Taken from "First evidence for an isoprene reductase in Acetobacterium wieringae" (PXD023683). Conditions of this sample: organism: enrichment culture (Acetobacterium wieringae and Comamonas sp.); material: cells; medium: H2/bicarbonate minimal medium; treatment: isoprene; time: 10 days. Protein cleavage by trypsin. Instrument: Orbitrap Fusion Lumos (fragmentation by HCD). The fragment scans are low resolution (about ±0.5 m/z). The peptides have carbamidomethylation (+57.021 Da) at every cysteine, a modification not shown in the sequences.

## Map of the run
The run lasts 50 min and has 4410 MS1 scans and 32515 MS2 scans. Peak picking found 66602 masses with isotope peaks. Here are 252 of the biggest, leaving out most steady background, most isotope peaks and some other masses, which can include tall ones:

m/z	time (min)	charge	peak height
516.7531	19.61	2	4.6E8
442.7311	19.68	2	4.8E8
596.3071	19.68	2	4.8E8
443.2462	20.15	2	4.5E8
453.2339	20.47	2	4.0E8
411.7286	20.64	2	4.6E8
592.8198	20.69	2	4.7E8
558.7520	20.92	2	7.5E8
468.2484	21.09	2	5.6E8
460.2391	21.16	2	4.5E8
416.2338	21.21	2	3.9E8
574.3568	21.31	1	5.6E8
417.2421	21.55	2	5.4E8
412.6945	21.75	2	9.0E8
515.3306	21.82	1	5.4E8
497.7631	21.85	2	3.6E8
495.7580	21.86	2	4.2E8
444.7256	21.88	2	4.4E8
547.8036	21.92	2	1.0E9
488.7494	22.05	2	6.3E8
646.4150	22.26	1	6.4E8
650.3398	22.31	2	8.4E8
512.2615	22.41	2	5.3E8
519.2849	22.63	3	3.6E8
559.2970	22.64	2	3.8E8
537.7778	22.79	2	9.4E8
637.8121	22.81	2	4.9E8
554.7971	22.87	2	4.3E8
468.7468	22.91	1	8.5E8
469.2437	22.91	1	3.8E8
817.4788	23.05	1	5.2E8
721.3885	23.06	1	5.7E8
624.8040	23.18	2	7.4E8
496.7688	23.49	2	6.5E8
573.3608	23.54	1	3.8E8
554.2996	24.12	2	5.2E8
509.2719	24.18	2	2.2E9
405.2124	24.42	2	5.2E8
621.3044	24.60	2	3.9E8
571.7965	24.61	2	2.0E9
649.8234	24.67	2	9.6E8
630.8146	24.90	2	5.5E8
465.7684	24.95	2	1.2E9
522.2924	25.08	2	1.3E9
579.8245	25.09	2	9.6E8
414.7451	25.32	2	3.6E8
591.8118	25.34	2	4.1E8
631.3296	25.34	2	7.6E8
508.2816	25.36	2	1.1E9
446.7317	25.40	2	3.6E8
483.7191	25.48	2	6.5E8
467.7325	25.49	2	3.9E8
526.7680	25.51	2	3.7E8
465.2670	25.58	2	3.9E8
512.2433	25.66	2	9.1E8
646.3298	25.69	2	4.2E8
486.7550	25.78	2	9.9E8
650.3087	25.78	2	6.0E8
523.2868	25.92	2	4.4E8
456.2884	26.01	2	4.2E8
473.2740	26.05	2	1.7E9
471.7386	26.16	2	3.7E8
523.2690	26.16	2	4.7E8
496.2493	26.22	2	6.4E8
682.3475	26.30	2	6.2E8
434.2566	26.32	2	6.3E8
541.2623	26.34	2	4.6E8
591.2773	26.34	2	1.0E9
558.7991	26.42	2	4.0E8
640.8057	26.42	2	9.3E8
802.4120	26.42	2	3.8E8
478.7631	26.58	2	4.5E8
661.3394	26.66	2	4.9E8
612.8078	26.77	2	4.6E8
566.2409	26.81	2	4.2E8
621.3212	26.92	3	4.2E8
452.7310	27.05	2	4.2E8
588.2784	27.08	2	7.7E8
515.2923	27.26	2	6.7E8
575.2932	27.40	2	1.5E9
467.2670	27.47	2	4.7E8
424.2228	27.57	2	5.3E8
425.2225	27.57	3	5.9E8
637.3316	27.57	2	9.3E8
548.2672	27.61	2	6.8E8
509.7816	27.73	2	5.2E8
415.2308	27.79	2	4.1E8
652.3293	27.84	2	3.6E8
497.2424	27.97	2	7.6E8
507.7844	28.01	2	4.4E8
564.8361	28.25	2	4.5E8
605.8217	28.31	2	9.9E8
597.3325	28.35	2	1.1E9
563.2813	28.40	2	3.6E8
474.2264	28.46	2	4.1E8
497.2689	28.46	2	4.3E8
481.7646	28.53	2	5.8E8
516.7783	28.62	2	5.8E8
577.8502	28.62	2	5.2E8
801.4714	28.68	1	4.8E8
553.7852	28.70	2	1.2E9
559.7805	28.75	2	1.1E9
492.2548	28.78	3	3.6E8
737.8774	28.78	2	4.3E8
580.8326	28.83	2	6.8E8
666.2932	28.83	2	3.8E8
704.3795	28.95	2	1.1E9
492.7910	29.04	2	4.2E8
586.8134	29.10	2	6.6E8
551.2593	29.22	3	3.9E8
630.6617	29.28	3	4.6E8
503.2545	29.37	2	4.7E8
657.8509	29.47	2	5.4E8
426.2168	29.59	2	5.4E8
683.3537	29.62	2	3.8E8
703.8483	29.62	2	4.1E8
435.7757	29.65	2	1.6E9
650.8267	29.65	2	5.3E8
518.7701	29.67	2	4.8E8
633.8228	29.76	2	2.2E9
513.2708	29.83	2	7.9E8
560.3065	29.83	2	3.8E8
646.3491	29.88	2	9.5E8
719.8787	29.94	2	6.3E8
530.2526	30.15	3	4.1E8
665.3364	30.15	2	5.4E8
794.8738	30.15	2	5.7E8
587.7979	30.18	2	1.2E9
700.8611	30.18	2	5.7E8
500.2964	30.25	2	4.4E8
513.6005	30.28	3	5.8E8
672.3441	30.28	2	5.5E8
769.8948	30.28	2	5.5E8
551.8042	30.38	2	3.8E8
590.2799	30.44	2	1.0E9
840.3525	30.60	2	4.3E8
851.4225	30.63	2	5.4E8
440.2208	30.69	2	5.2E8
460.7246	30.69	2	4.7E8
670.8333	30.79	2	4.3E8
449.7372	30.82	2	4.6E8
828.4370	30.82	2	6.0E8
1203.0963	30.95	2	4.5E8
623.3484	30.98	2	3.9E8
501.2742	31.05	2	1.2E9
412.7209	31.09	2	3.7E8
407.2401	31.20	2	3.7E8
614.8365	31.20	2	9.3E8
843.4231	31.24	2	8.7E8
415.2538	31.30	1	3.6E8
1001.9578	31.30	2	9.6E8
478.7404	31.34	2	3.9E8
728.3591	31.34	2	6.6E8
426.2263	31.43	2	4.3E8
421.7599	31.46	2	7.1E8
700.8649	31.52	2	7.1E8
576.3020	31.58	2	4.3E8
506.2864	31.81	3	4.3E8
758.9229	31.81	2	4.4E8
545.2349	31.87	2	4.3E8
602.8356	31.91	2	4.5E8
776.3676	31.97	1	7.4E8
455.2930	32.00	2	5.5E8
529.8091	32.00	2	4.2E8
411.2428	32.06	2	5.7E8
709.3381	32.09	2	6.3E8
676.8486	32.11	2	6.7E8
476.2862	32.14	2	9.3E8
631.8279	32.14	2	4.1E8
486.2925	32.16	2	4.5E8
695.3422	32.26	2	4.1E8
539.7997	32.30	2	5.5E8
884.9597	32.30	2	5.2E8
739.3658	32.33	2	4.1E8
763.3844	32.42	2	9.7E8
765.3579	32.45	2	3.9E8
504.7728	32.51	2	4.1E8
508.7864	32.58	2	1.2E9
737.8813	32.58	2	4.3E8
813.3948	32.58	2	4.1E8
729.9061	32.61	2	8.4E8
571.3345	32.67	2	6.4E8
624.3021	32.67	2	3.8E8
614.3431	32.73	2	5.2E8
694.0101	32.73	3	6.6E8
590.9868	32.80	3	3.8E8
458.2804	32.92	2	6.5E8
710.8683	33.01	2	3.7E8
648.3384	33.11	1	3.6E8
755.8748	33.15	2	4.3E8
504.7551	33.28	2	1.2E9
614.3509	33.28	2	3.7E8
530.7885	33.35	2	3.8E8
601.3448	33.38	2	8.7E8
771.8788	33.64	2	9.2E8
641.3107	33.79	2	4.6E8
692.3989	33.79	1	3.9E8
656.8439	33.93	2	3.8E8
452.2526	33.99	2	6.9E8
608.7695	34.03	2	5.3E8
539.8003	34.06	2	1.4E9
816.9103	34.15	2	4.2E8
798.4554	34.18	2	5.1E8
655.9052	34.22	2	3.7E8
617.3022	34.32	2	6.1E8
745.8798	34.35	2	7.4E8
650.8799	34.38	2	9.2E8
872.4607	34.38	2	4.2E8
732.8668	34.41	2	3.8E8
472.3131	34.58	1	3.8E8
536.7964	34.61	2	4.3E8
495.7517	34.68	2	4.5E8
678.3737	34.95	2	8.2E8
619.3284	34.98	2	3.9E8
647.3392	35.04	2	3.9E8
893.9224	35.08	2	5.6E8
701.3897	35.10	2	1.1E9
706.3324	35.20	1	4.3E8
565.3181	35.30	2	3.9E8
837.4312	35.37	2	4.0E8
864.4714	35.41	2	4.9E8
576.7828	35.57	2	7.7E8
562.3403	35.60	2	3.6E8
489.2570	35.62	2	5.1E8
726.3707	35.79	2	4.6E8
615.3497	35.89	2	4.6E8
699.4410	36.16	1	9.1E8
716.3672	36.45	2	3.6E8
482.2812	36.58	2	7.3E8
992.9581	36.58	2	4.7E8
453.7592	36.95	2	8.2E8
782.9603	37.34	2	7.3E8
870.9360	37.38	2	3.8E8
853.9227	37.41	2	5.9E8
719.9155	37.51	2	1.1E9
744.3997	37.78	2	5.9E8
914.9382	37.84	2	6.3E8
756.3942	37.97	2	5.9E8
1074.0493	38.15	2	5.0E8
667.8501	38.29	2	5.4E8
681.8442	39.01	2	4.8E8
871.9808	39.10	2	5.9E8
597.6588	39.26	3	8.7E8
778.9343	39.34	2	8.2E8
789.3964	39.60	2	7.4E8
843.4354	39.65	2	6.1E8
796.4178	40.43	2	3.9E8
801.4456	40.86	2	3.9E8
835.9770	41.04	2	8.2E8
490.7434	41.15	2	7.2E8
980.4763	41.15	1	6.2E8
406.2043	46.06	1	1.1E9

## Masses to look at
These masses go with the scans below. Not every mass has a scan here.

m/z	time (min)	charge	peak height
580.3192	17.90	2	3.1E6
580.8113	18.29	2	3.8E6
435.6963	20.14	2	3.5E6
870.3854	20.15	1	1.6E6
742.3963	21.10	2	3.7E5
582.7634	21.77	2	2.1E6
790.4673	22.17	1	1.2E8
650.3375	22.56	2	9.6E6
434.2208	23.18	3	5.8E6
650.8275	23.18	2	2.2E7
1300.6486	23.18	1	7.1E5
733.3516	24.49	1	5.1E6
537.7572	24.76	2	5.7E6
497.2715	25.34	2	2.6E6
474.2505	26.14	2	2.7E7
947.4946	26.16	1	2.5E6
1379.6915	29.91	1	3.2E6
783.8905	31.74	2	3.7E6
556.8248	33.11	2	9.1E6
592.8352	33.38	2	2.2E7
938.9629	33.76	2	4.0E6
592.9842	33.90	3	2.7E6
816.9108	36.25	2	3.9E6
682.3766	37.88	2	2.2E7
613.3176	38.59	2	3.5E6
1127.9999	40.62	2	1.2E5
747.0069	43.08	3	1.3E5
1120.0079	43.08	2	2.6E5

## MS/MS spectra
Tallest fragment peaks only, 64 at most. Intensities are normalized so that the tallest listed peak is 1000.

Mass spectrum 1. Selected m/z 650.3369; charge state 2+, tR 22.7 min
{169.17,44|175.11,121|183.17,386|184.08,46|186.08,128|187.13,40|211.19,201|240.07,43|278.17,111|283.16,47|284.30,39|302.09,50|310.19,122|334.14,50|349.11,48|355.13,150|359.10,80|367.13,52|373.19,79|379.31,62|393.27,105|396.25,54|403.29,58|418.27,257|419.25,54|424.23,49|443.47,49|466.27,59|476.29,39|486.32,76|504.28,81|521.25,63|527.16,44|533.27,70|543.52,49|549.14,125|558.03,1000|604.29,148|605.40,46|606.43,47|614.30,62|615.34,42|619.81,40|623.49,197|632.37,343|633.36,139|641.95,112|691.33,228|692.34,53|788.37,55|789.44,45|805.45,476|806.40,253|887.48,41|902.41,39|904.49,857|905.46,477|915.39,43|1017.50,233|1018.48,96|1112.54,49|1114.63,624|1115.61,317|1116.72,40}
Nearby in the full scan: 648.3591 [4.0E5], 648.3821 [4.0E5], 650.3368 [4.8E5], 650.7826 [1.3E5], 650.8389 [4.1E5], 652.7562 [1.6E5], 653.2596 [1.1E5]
Proposed sequence: GKPIVNSADAGDR
Confidence in the match: 99%
Fragment ions:
b2-NH3: 169.17
y1: 175.11
b2: 186.08
b3: 283.16
b4-NH3: 379.31
b4: 396.25
y8(2+): 403.29
y4: 418.27
y4 M+1: 419.25
y5: 533.27
y11(2+): 558.03
y6: 604.29
y6 M+1: 605.40
y7: 691.33
y7 M+1: 692.34
y8-NH3: 788.37
y8: 805.45
y8 M+1: 806.40
y9-NH3: 887.48
y9: 904.49
y9 M+1: 905.46
y10: 1017.50
y10 M+1: 1018.48
y11: 1114.63
y11 M+1: 1115.61

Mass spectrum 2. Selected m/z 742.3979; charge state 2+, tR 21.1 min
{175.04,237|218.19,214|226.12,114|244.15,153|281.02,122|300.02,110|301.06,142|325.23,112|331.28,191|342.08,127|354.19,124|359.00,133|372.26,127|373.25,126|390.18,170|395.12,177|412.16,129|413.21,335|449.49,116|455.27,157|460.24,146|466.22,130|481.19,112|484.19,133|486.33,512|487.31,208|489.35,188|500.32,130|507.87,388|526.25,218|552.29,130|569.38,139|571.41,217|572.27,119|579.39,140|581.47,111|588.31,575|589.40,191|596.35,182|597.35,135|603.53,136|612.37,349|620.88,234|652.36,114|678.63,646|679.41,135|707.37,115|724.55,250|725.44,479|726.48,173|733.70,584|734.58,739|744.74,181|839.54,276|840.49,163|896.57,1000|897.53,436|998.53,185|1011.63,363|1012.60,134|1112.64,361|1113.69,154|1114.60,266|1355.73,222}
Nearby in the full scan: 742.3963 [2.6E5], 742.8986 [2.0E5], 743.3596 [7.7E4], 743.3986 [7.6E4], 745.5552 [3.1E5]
Proposed sequence: KDQTDGPQKPLTR
Confidence in the match: 99%
Fragment ions:
y1: 175.04
b2-H2O: 226.12
b2: 244.15
b3-H2O: 354.19
b3: 372.26
b4-H2O: 455.27
y4: 486.33
y4 M+1: 487.31
b5: 588.31
b5 M+1: 589.40
y11(2+): 620.88
y12(2+): 678.63
y6-NH3 or b7-NH3: 725.44
prec-H2O(2+): 733.70
y7: 839.54
y7 M+1: 840.49
y8: 896.57
y8 M+1: 897.53
b9: 998.53
y9: 1011.63
y9 M+1: 1012.60
y10: 1112.64
y10 M+1: 1113.69
y12: 1355.73

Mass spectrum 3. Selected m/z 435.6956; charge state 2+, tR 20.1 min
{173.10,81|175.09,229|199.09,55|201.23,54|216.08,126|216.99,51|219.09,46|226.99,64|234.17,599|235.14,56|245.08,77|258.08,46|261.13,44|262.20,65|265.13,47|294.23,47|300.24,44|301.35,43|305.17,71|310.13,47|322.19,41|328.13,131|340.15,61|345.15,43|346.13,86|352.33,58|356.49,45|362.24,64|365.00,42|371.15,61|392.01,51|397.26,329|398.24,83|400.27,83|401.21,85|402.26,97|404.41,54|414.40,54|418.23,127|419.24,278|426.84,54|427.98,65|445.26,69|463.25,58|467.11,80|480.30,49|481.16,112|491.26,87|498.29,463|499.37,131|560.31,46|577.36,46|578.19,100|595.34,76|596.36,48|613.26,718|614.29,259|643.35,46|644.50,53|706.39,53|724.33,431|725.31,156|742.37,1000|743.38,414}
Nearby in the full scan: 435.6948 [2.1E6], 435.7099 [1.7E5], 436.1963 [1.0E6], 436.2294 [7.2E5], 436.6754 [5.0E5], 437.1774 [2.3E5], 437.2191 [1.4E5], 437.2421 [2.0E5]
Proposed sequence: GAEDTYSK
Confidence in the match: 99%
Fragment ions:
y2-H2O: 216.08
y2: 234.17
b3: 258.08
a4: 345.15
y3: 397.26
y3 M+1: 398.24
y4-H2O: 480.30
y4: 498.29
y4 M+1: 499.37
y5-H2O: 595.34
y5: 613.26
y5 M+1: 614.29
b7-H2O: 706.39
b7: 724.33
y6: 742.37
y6 M+1: 743.38

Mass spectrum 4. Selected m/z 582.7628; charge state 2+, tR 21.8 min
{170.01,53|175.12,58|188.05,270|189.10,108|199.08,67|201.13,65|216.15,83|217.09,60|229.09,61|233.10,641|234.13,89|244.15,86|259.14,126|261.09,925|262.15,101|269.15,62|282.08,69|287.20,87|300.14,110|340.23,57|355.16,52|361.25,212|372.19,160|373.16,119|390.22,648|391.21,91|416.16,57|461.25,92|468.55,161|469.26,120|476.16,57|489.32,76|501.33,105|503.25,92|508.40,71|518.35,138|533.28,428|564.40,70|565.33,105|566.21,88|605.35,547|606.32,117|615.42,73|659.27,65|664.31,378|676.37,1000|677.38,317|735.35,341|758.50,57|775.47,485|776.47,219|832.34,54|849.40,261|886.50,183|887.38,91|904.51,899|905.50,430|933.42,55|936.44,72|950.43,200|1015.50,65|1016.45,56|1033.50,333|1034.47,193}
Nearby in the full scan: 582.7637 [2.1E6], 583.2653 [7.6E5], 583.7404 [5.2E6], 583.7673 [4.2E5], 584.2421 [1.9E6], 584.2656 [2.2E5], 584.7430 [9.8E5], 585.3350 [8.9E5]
Proposed sequence: MEEVASQENK
Confidence in the match: 99%
Fragment ions:
a2: 233.10
y2-NH3 or b2-NH3: 244.15
b2 or y2: 261.09
b3-H2O: 372.19
y3 or b3: 390.22
a4: 461.25
b4: 489.32
y4-NH3: 501.33
y9-H2O(2+): 508.40
y4: 518.35
y5: 605.35
y5 M+1: 606.32
y6-NH3: 659.27
y6: 676.37
y6 M+1: 677.38
y7: 775.47
y7 M+1: 776.47
y8-H2O or b8-H2O: 886.50
y8: 904.51
y8 M+1: 905.50
y9-H2O: 1015.50
y9: 1033.50
y9 M+1: 1034.47

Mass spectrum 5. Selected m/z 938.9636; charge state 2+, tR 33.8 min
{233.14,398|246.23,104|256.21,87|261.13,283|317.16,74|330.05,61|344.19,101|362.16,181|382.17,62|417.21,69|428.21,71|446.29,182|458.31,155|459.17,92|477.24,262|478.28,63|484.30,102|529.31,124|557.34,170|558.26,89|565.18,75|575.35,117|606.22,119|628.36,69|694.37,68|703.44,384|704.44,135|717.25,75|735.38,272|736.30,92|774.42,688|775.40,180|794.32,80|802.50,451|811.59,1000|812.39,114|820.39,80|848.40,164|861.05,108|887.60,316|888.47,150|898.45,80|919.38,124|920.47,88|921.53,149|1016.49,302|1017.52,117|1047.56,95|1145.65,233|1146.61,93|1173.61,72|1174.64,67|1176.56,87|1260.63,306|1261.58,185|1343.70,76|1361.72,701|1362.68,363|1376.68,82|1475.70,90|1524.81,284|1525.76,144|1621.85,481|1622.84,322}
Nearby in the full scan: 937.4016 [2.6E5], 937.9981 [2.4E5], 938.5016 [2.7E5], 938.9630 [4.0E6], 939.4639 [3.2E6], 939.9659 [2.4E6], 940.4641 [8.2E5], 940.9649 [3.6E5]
Proposed sequence: VGVPYTDEEIAGAEEAVK
Confidence in the match: 99%
Fragment ions:
y2: 246.23
b3: 256.21
y3: 317.16
y4-H2O: 428.21
y4: 446.29
y5-H2O: 557.34
y5: 575.35
y6-H2O: 628.36
y7: 703.44
y8: 774.42
y8 M+1: 775.40
y15-H2O(2+): 802.50
y15(2+): 811.59
y16(2+): 861.05
y9: 887.60
y9 M+1: 888.47
y10: 1016.49
y10 M+1: 1017.52
y11: 1145.65
y11 M+1: 1146.61
b11: 1174.64
y12: 1260.63
y12 M+1: 1261.58
y13-H2O: 1343.70
y13: 1361.72
y13 M+1: 1362.68
y14: 1524.81
y14 M+1: 1525.76
y15: 1621.85
y15 M+1: 1622.84

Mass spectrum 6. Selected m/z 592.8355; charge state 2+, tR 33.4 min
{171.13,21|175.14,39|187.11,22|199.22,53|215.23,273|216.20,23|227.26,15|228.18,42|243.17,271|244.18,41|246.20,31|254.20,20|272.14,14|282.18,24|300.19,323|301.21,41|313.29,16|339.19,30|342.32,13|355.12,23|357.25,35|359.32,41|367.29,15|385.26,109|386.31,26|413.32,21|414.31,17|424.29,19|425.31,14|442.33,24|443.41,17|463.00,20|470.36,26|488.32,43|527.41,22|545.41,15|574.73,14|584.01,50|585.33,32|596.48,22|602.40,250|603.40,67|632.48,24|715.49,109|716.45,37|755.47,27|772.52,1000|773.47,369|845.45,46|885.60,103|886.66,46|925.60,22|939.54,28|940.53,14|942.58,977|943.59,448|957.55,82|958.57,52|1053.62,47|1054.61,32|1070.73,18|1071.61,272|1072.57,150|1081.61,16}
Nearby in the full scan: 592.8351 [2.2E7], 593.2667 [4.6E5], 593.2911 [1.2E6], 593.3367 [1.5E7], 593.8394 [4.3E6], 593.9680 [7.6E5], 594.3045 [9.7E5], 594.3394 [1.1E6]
Proposed sequence: IEGIGINEIAR
Confidence in the match: 99%
Fragment ions:
y1: 175.14
a2: 215.23
y2-H2O: 228.18
b2: 243.17
y2: 246.20
b3-H2O: 282.18
b3: 300.19
y3: 359.32
a4: 385.26
b4: 413.32
a5: 442.33
y4: 488.32
prec-H2O(2+): 584.01
y5-NH3: 585.33
y5: 602.40
y5 M+1: 603.40
y6: 715.49
y6 M+1: 716.45
y7-NH3: 755.47
y7: 772.52
y7 M+1: 773.47
y8: 885.60
y8 M+1: 886.66
y9-NH3: 925.60
b9: 939.54
b9 M+1: 940.53
y9: 942.58
y9 M+1: 943.59
y10-H2O: 1053.62
y10: 1071.61
y10 M+1: 1072.57

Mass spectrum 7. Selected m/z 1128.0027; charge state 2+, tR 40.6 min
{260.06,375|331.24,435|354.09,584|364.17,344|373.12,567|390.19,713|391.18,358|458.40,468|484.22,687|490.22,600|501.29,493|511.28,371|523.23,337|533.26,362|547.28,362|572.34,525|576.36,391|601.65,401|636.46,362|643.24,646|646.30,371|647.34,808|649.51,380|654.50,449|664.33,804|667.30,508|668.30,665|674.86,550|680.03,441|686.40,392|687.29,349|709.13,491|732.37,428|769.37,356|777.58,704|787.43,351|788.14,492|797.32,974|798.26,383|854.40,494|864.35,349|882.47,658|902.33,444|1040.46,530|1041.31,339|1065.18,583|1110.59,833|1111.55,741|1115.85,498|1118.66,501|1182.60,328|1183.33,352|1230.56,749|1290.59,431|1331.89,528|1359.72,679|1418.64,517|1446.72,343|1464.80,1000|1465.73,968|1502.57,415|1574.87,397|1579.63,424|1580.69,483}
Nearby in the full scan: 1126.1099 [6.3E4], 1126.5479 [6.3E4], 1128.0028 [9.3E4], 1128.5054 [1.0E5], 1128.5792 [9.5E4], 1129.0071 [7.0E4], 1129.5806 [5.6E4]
Proposed sequence: AGM(+15.99)DVLEEVLAAGEGEGGYEDK
Confidence in the match: 90%
Fragment ions:
b4-H2O: 373.12
y3 or b4: 391.18
b5: 490.22
y6: 668.30
b7: 732.37
y7: 797.32
y7 M+1: 798.26
y8: 854.40
y10: 1040.46
y10 M+1: 1041.31
y12: 1182.60

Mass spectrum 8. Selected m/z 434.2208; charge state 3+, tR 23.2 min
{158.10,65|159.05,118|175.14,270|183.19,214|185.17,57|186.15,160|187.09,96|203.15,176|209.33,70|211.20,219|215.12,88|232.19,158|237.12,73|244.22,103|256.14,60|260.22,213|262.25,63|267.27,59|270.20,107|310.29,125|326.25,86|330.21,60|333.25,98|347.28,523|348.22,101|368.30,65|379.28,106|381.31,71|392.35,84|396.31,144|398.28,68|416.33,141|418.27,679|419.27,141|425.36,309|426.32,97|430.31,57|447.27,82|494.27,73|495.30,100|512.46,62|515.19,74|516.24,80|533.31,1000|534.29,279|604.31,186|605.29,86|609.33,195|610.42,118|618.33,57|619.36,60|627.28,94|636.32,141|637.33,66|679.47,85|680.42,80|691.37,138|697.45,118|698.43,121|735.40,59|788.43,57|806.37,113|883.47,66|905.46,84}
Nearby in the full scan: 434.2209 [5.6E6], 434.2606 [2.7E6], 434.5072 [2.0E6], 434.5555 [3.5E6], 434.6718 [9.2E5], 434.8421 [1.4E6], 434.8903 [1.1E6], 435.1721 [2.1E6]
Against scan 1, the neutral mass is about 0.98 Da heavier. Recurring here: that scan's b2, b4, y1, y4, y5, y6 and y7.
Proposed sequence: GKPIVN(+0.98)SADAGDR
Confidence in the match: 98%
Fragment ions:
y1: 175.14
b2: 186.15
y5(2+): 267.27
y3-NH3: 330.21
y3: 347.28
a4: 368.30
b4-NH3: 379.28
b4: 396.31
y4: 418.27
y4 M+1: 419.27
b5: 495.30
y5-H2O: 515.19
y5-NH3: 516.24
y5: 533.31
y5 M+1: 534.29
y6: 604.31
y6 M+1: 605.29
b7-H2O: 679.47
y7: 691.37
b7: 697.45
y8-H2O: 788.43
y8: 806.37
b9: 883.47
y9: 905.46

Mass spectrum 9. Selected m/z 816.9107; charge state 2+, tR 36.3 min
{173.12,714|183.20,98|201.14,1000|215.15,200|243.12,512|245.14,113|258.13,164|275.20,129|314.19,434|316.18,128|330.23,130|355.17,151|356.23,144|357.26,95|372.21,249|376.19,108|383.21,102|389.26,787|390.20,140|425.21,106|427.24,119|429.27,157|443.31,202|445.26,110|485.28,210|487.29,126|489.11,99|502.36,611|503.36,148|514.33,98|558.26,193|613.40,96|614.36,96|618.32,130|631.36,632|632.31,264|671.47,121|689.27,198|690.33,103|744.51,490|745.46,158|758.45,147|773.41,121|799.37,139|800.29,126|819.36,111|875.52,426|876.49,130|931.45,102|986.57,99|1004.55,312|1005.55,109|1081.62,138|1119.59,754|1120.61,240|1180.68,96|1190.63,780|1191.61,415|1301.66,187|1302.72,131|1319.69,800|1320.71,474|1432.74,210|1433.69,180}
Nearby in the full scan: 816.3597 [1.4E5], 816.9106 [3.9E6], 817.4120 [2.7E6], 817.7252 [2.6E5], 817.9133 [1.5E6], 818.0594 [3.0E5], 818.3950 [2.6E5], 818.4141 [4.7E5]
Proposed sequence: SLIEADEMLEINQK
Confidence in the match: 99%
Fragment ions:
a2: 173.12
b2-H2O: 183.20
b2: 201.14
y2: 275.20
b3: 314.19
y3-NH3: 372.21
y3: 389.26
y3 M+1: 390.20
b4-H2O: 425.21
b4: 443.31
y4-NH3: 485.28
y4: 502.36
y4 M+1: 503.36
b5: 514.33
y5-H2O: 613.40
y5-NH3: 614.36
y5: 631.36
y5 M+1: 632.31
y6: 744.51
y6 M+1: 745.46
b7: 758.45
y13(2+): 773.41
y7: 875.52
y7 M+1: 876.49
y8-H2O: 986.57
y8: 1004.55
y8 M+1: 1005.55
y9: 1119.59
y9 M+1: 1120.61
y10: 1190.63
y10 M+1: 1191.61
y11-H2O: 1301.66
y11-H2O M+1: 1302.72
y11: 1319.69
y11 M+1: 1320.71
y12: 1432.74
y12 M+1: 1433.69

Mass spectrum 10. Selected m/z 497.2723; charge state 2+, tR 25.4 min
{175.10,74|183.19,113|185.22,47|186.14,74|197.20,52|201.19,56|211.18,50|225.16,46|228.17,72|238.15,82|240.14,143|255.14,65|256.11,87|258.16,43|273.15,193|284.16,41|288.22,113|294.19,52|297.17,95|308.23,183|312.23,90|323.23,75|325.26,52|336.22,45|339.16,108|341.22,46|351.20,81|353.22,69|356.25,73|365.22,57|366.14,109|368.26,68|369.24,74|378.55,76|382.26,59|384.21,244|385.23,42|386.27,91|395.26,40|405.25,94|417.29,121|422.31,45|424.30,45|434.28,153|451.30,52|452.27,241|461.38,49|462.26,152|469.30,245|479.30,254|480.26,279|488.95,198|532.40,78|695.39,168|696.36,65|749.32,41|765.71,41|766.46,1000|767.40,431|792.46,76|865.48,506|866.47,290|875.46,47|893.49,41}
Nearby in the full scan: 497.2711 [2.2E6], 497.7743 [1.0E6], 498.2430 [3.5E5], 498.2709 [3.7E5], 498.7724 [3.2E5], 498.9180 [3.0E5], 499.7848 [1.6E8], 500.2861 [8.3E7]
Proposed sequence: KVAYDELR
Confidence in the match: 99%
Fragment ions:
y1: 175.10
b2-NH3: 211.18
b2: 228.17
y2: 288.22
y3: 417.29
a4: 434.28
b4: 462.26
y4: 532.40
y5: 695.39
y5 M+1: 696.36
y6-NH3: 749.32
y6: 766.46
y6 M+1: 767.40
y7: 865.48
y7 M+1: 866.47

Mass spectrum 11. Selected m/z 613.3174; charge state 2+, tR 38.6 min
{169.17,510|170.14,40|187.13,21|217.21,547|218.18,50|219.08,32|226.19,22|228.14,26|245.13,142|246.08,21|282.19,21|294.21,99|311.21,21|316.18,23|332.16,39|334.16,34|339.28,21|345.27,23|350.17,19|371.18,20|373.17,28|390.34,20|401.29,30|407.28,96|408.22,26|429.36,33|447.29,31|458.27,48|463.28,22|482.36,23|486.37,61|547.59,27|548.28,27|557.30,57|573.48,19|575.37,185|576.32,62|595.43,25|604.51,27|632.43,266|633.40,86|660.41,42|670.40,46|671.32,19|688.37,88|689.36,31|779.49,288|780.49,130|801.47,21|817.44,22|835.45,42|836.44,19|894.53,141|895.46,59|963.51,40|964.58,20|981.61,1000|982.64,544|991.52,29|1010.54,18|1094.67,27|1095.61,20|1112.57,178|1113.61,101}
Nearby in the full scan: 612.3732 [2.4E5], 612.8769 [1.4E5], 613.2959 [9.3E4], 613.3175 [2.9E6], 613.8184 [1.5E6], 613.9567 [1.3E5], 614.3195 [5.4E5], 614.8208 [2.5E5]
Proposed sequence: none found

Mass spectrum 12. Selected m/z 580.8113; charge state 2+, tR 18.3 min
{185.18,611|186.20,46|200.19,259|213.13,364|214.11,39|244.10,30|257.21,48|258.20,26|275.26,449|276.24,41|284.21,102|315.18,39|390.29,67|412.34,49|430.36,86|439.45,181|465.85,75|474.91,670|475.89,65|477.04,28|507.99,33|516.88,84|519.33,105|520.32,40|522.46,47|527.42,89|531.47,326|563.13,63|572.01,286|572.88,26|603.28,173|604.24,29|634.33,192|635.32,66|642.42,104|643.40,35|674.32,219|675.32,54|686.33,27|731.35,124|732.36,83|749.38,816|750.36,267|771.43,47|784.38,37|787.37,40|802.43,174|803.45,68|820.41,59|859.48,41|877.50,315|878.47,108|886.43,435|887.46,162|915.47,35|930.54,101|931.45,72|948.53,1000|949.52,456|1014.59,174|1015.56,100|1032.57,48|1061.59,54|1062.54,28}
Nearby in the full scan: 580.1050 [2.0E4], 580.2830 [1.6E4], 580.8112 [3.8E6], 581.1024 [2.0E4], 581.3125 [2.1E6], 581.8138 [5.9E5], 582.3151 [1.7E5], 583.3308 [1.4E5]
Proposed sequence: VIAKN(+0.98)DEDKK
Confidence in the match: 99%
Fragment ions:
a2: 185.18
b2: 213.13
y2-H2O: 257.21
y2: 275.26
b3: 284.21
y3: 390.29
b4: 412.34
y7-H2O(2+): 430.36
y7(2+): 439.45
y8(2+): 474.91
y4: 519.33
y4 M+1: 520.32
b5: 527.42
y9(2+): 531.47
prec-H2O(2+): 572.01
y5: 634.33
y5 M+1: 635.32
b6: 642.42
b6 M+1: 643.40
y6-H2O: 731.35
y6: 749.38
y6 M+1: 750.36
b7: 771.43
y7-H2O: 859.48
y7: 877.50
y7 M+1: 878.47
b8: 886.43
b8 M+1: 887.46
y8-H2O: 930.54
y8: 948.53
y8 M+1: 949.52
b9: 1014.59
b9 M+1: 1015.56
y9: 1061.59
y9 M+1: 1062.54

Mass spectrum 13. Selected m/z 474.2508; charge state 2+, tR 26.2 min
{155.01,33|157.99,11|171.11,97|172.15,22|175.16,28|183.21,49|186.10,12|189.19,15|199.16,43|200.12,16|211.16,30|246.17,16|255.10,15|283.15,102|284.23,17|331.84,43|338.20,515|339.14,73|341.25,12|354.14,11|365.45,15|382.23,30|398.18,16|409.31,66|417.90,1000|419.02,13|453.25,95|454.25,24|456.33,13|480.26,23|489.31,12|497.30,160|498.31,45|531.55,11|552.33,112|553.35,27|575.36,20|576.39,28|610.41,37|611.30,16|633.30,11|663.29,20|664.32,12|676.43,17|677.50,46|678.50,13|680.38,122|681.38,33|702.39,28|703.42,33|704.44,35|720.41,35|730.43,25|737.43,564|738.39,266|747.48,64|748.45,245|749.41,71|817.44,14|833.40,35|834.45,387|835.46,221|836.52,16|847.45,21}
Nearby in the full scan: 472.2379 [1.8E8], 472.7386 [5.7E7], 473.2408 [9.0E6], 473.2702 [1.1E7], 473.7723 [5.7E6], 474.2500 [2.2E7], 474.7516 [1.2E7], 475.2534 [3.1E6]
Proposed sequence: IPGQVDYR
Confidence in the match: 98%
Fragment ions:
y1: 175.16
a2: 183.21
b2: 211.16
y2: 338.20
y7(2+): 417.90
y3: 453.25
y3 M+1: 454.25
y4: 552.33
y4 M+1: 553.35
b6: 610.41
b6 M+1: 611.30
y5-NH3: 663.29
y5-NH3 M+1: 664.32
y5: 680.38
y5 M+1: 681.38
y6-NH3: 720.41
y6: 737.43
y6 M+1: 738.39
y7: 834.45
y7 M+1: 835.46

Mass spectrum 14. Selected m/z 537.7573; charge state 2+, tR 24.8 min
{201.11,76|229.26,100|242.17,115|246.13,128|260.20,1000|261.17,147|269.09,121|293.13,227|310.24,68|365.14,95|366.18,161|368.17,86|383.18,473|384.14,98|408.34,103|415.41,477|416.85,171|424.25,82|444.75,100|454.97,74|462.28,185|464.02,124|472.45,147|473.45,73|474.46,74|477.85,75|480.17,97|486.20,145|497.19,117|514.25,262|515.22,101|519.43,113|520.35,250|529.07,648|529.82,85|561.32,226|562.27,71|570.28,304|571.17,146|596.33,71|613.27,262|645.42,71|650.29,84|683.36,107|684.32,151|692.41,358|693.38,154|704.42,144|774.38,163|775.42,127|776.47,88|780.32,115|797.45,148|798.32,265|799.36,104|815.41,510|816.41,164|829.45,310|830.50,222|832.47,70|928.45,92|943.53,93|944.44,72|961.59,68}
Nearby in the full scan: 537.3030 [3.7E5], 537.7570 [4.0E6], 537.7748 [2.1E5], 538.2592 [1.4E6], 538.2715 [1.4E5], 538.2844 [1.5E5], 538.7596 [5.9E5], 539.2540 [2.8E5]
Proposed sequence: MNHMVSDIK
Confidence in the match: 99%
Fragment ions:
y2-H2O: 242.17
b2: 246.13
y2: 260.20
b3-H2O: 365.14
b3-NH3: 366.18
b3: 383.18
b3 M+1: 384.14
y7(2+): 415.41
y4: 462.28
y8(2+): 472.45
a4: 486.20
b4-NH3: 497.19
b4: 514.25
b4 M+1: 515.22
prec-H2O(2+): 529.07
y5: 561.32
y5 M+1: 562.27
b5-NH3: 596.33
b5: 613.27
b6-NH3: 683.36
y6: 692.41
y6 M+1: 693.38
b7-NH3: 798.32
b7-NH3 M+1: 799.36
b7: 815.41
b7 M+1: 816.41
y7: 829.45
b8: 928.45
y8: 943.53

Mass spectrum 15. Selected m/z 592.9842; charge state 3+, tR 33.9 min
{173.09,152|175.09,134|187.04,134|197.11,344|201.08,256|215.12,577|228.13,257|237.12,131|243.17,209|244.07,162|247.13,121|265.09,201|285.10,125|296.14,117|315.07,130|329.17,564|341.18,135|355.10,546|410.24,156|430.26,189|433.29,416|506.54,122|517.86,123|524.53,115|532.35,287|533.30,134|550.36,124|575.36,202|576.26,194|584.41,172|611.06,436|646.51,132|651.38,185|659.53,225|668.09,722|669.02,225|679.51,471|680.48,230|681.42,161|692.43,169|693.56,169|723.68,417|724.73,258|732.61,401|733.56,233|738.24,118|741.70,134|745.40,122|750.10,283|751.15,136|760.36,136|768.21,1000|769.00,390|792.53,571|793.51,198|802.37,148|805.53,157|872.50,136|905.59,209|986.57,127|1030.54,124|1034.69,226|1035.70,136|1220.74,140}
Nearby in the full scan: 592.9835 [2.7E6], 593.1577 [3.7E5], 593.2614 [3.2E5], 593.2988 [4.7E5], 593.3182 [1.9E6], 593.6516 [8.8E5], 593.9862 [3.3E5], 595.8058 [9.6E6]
Proposed sequence: ELAENGEEILFVGTKK
Confidence in the match: 99%
Fragment ions:
a2: 215.12
b2: 243.17
y4: 433.29
y9(2+): 517.86
y5: 532.35
y5 M+1: 533.30
y11(2+): 611.06
y12(2+): 668.09
y6: 679.51
y6 M+1: 680.48
b13-H2O(2+): 692.43
y13(2+): 732.61
y14(2+): 768.21
y7: 792.53
y7 M+1: 793.51
b8: 872.50
y8: 905.59
y9: 1034.69
y9 M+1: 1035.70
y11: 1220.74

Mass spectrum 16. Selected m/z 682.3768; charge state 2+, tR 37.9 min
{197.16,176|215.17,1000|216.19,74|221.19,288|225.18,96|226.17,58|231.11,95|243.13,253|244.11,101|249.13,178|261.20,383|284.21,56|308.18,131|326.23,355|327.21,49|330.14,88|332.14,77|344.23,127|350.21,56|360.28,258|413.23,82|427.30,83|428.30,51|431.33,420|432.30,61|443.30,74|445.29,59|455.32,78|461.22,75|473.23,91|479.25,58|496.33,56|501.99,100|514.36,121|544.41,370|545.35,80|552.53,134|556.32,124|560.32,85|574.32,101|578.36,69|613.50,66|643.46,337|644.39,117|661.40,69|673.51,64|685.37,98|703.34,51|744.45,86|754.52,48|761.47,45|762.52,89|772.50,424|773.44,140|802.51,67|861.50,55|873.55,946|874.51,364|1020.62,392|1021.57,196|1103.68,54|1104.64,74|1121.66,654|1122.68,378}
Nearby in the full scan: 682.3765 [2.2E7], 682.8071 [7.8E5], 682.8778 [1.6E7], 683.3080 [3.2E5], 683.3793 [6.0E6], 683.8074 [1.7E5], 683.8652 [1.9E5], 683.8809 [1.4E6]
Proposed sequence: EITFTEVLAVNK
Confidence in the match: 99%
Fragment ions:
a2: 215.17
b2-H2O: 225.18
b2: 243.13
y2: 261.20
b3-H2O: 326.23
b3: 344.23
y3: 360.28
y4-H2O: 413.23
y4: 431.33
y4 M+1: 432.30
b4-H2O: 473.23
y9-H2O(2+): 501.99
y5: 544.41
y5 M+1: 545.35
y10-H2O(2+): 552.53
b5-H2O: 574.32
y6: 643.46
y6 M+1: 644.39
prec-H2O(2+): 673.51
b6-H2O: 703.34
y7-H2O: 754.52
y7: 772.50
y7 M+1: 773.44
b7-H2O: 802.51
y8: 873.55
y8 M+1: 874.51
y9: 1020.62
y9 M+1: 1021.57
y10-NH3: 1104.64
y10: 1121.66
y10 M+1: 1122.68

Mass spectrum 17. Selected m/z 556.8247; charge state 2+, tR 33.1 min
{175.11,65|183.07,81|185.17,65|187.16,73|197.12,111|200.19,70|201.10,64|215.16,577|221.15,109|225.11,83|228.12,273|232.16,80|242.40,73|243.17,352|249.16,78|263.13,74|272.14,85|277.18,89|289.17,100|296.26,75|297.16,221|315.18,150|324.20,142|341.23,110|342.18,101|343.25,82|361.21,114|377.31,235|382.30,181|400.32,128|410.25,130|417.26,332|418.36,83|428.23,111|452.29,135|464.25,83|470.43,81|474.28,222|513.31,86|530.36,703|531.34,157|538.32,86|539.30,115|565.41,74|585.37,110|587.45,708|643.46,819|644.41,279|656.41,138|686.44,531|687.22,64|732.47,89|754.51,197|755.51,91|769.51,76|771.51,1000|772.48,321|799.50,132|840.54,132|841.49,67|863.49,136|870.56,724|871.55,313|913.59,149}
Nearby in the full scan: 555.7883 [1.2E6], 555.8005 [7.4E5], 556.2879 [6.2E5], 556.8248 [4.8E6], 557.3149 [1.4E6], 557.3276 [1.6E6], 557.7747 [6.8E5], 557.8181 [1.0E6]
Proposed sequence: EIVQLLQNR
Confidence in the match: 99%
Fragment ions:
y1: 175.11
a2: 215.16
b2-H2O: 225.11
b2: 243.17
y2-NH3: 272.14
y2: 289.17
b3-H2O: 324.20
y3: 417.26
y3 M+1: 418.36
b4-H2O: 452.29
b4: 470.43
y4-NH3: 513.31
y4: 530.36
y4 M+1: 531.34
b5-H2O: 565.41
y5: 643.46
y5 M+1: 644.41
y6: 771.51
y6 M+1: 772.48
y7: 870.56
y7 M+1: 871.55

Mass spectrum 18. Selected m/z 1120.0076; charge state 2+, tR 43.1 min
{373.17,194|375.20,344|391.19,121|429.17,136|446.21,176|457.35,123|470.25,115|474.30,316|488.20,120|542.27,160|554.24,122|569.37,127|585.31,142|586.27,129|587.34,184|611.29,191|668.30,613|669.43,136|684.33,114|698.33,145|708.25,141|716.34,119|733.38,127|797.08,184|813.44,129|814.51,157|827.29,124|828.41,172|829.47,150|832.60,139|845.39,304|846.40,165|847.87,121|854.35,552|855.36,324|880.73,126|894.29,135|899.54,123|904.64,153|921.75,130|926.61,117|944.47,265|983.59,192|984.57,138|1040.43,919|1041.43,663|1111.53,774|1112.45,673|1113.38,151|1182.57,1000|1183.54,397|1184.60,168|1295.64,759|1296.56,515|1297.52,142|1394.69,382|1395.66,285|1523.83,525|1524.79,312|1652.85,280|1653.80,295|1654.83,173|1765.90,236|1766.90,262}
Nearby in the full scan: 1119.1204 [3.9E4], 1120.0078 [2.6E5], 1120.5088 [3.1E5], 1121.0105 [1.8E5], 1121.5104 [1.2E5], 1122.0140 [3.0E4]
Compared with scan 7, this peptide measures about 15.99 Da lighter. Shared peaks include that scan's y6, y8, y10 and y12. Moved by the same mass: scan 7's b5 to 474.30, b7 to 716.34.
Proposed sequence: AGMDVLEEVLAAGEGEGGYEDK
Confidence in the match: 99%
Fragment ions:
y3-H2O: 373.17
b4: 375.20
y3: 391.19
a5: 446.21
b5: 474.30
y4: 554.24
b6-H2O: 569.37
b6: 587.34
y5: 611.29
y6: 668.30
y6 M+1: 669.43
b7-H2O: 698.33
b7: 716.34
b8-H2O or y16(2+): 827.29
b8-NH3: 828.41
b8: 845.39
b8 M+1: 846.40
y8: 854.35
y8 M+1: 855.36
b9-H2O: 926.61
b9: 944.47
y9: 983.59
y9 M+1: 984.57
y10: 1040.43
y10 M+1: 1041.43
y11: 1111.53
y11 M+1: 1112.45
y12: 1182.57
y12 M+1: 1183.54
y13: 1295.64
y13 M+1: 1296.56
y14: 1394.69
y14 M+1: 1395.66
y15: 1523.83
y15 M+1: 1524.79
y16: 1652.85
y16 M+1: 1653.80
y17: 1765.90
y17 M+1: 1766.90

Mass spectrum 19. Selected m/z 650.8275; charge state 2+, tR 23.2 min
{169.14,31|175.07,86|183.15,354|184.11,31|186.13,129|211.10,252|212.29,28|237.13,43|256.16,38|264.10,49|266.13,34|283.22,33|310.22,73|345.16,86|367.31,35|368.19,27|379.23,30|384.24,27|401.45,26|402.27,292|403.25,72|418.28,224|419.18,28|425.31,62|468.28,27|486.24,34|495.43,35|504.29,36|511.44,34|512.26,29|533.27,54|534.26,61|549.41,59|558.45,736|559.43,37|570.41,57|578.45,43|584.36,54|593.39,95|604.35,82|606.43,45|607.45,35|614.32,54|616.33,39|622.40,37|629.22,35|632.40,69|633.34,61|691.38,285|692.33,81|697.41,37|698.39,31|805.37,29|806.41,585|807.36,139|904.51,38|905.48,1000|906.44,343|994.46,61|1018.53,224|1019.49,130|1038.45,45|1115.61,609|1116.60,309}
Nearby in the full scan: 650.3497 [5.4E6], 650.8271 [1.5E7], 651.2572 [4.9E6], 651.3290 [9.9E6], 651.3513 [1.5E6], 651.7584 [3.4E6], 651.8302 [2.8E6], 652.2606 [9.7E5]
Same neutral mass as scan 8, at another charge and at about the same time. Shared peaks include scan 8's b7, y1, y4, y5, y6, y7, y8 and y9.
Proposed sequence: GKPIVN(+0.98)SADAGDR
Confidence in the match: 98%
Fragment ions:
b2-NH3: 169.14
y1: 175.07
b2: 186.13
b3-NH3: 266.13
b3: 283.22
b4-NH3: 379.23
y4: 418.28
y4 M+1: 419.18
b5: 495.43
y5: 533.27
y11(2+): 558.45
b6-NH3: 593.39
y6: 604.35
y12(2+): 622.40
y7: 691.38
y7 M+1: 692.33
b7: 697.41
y8: 806.41
y8 M+1: 807.36
y9: 905.48
y9 M+1: 906.44
b11-NH3: 994.46
y10: 1018.53
y10 M+1: 1019.49
y11: 1115.61
y11 M+1: 1116.60

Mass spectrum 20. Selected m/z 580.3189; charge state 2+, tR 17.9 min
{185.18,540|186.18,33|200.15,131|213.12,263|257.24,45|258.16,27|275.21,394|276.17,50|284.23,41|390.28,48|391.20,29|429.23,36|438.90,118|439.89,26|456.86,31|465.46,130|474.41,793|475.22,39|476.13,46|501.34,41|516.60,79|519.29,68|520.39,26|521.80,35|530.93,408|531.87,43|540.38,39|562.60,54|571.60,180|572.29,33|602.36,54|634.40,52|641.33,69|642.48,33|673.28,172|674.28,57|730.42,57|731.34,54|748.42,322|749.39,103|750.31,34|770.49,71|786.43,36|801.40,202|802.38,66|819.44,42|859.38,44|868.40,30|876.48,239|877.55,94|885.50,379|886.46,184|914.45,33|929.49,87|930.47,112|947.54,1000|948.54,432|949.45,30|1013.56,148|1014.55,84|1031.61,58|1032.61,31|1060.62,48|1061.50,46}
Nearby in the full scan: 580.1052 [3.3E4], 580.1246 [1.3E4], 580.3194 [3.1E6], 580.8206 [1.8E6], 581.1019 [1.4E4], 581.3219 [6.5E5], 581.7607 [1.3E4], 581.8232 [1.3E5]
Compared with scan 12, this peptide measures about 0.98 Da lighter. The peaks in common include scan 12's b2, b3, y2, y3, y4 and y5.
Proposed sequence: VIAKNDEDKK
Confidence in the match: 99%
Fragment ions:
a2: 185.18
b2: 213.12
y2-H2O: 257.24
y2: 275.21
b3: 284.23
y3: 390.28
y7(2+): 438.90
y8-H2O(2+): 465.46
y8(2+): 474.41
y4-H2O: 501.34
y4: 519.29
y4 M+1: 520.39
y9(2+): 530.93
prec-H2O(2+): 571.60
y5: 634.40
b6: 641.33
b6 M+1: 642.48
y6-H2O: 730.42
y6: 748.42
y6 M+1: 749.39
b7: 770.49
y7-NH3: 859.38
b8-NH3: 868.40
y7: 876.48
y7 M+1: 877.55
b8: 885.50
b8 M+1: 886.46
y8-H2O: 929.49
y8-NH3: 930.47
y8: 947.54
y8 M+1: 948.54
b9: 1013.56
b9 M+1: 1014.55
y9: 1060.62

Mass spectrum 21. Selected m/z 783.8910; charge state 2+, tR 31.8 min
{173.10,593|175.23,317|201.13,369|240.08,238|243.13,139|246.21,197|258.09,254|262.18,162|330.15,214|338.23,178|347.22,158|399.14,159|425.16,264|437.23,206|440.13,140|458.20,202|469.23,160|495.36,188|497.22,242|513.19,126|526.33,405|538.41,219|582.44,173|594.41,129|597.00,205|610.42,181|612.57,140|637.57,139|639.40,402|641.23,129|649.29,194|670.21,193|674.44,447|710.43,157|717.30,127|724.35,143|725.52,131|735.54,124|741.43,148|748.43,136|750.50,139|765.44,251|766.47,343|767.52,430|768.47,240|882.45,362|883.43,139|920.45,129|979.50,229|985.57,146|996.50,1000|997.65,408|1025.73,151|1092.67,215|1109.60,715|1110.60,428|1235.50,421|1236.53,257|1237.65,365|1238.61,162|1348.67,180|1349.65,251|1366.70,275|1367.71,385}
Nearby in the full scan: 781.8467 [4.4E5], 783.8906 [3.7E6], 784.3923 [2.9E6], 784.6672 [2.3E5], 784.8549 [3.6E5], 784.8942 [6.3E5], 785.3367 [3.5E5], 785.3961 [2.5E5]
Proposed sequence: SIEQLNNELTYSR
Confidence in the match: 99%
Fragment ions:
a2: 173.10
y1: 175.23
b2: 201.13
y2: 262.18
b3: 330.15
y3: 425.16
b4: 458.20
y4: 526.33
y5: 639.40
y6: 768.47
y7: 882.45
y7 M+1: 883.43
y8-NH3: 979.50
y8: 996.50
y8 M+1: 997.65
y9: 1109.60
y9 M+1: 1110.60
y10: 1237.65
y10 M+1: 1238.61
y11-H2O: 1348.67
y11-NH3: 1349.65
y11: 1366.70

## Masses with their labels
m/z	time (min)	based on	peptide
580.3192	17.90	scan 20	VIAKNDEDKK
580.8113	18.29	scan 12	VIAKN(+0.98)DEDKK
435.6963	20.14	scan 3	GAEDTYSK
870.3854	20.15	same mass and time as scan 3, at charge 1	GAEDTYSK
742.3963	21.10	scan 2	KDQTDGPQKPLTR
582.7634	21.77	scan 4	MEEVASQENK
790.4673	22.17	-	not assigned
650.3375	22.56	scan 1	GKPIVNSADAGDR
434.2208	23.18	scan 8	GKPIVN(+0.98)SADAGDR
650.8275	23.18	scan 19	GKPIVN(+0.98)SADAGDR
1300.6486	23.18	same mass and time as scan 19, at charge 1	GKPIVN(+0.98)SADAGDR
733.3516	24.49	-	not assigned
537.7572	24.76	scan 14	MNHMVSDIK
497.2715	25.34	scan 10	KVAYDELR
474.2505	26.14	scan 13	IPGQVDYR
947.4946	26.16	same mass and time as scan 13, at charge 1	IPGQVDYR
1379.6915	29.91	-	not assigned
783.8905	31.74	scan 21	SIEQLNNELTYSR
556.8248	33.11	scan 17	EIVQLLQNR
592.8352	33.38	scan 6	IEGIGINEIAR
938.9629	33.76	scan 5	VGVPYTDEEIAGAEEAVK
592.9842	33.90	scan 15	ELAENGEEILFVGTKK
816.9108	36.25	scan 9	SLIEADEMLEINQK
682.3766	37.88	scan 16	EITFTEVLAVNK
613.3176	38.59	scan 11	not assigned
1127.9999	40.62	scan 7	AGM(+15.99)DVLEEVLAAGEGEGGYEDK
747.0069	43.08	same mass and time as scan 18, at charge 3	AGMDVLEEVLAAGEGEGGYEDK
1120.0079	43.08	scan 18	AGMDVLEEVLAAGEGEGGYEDK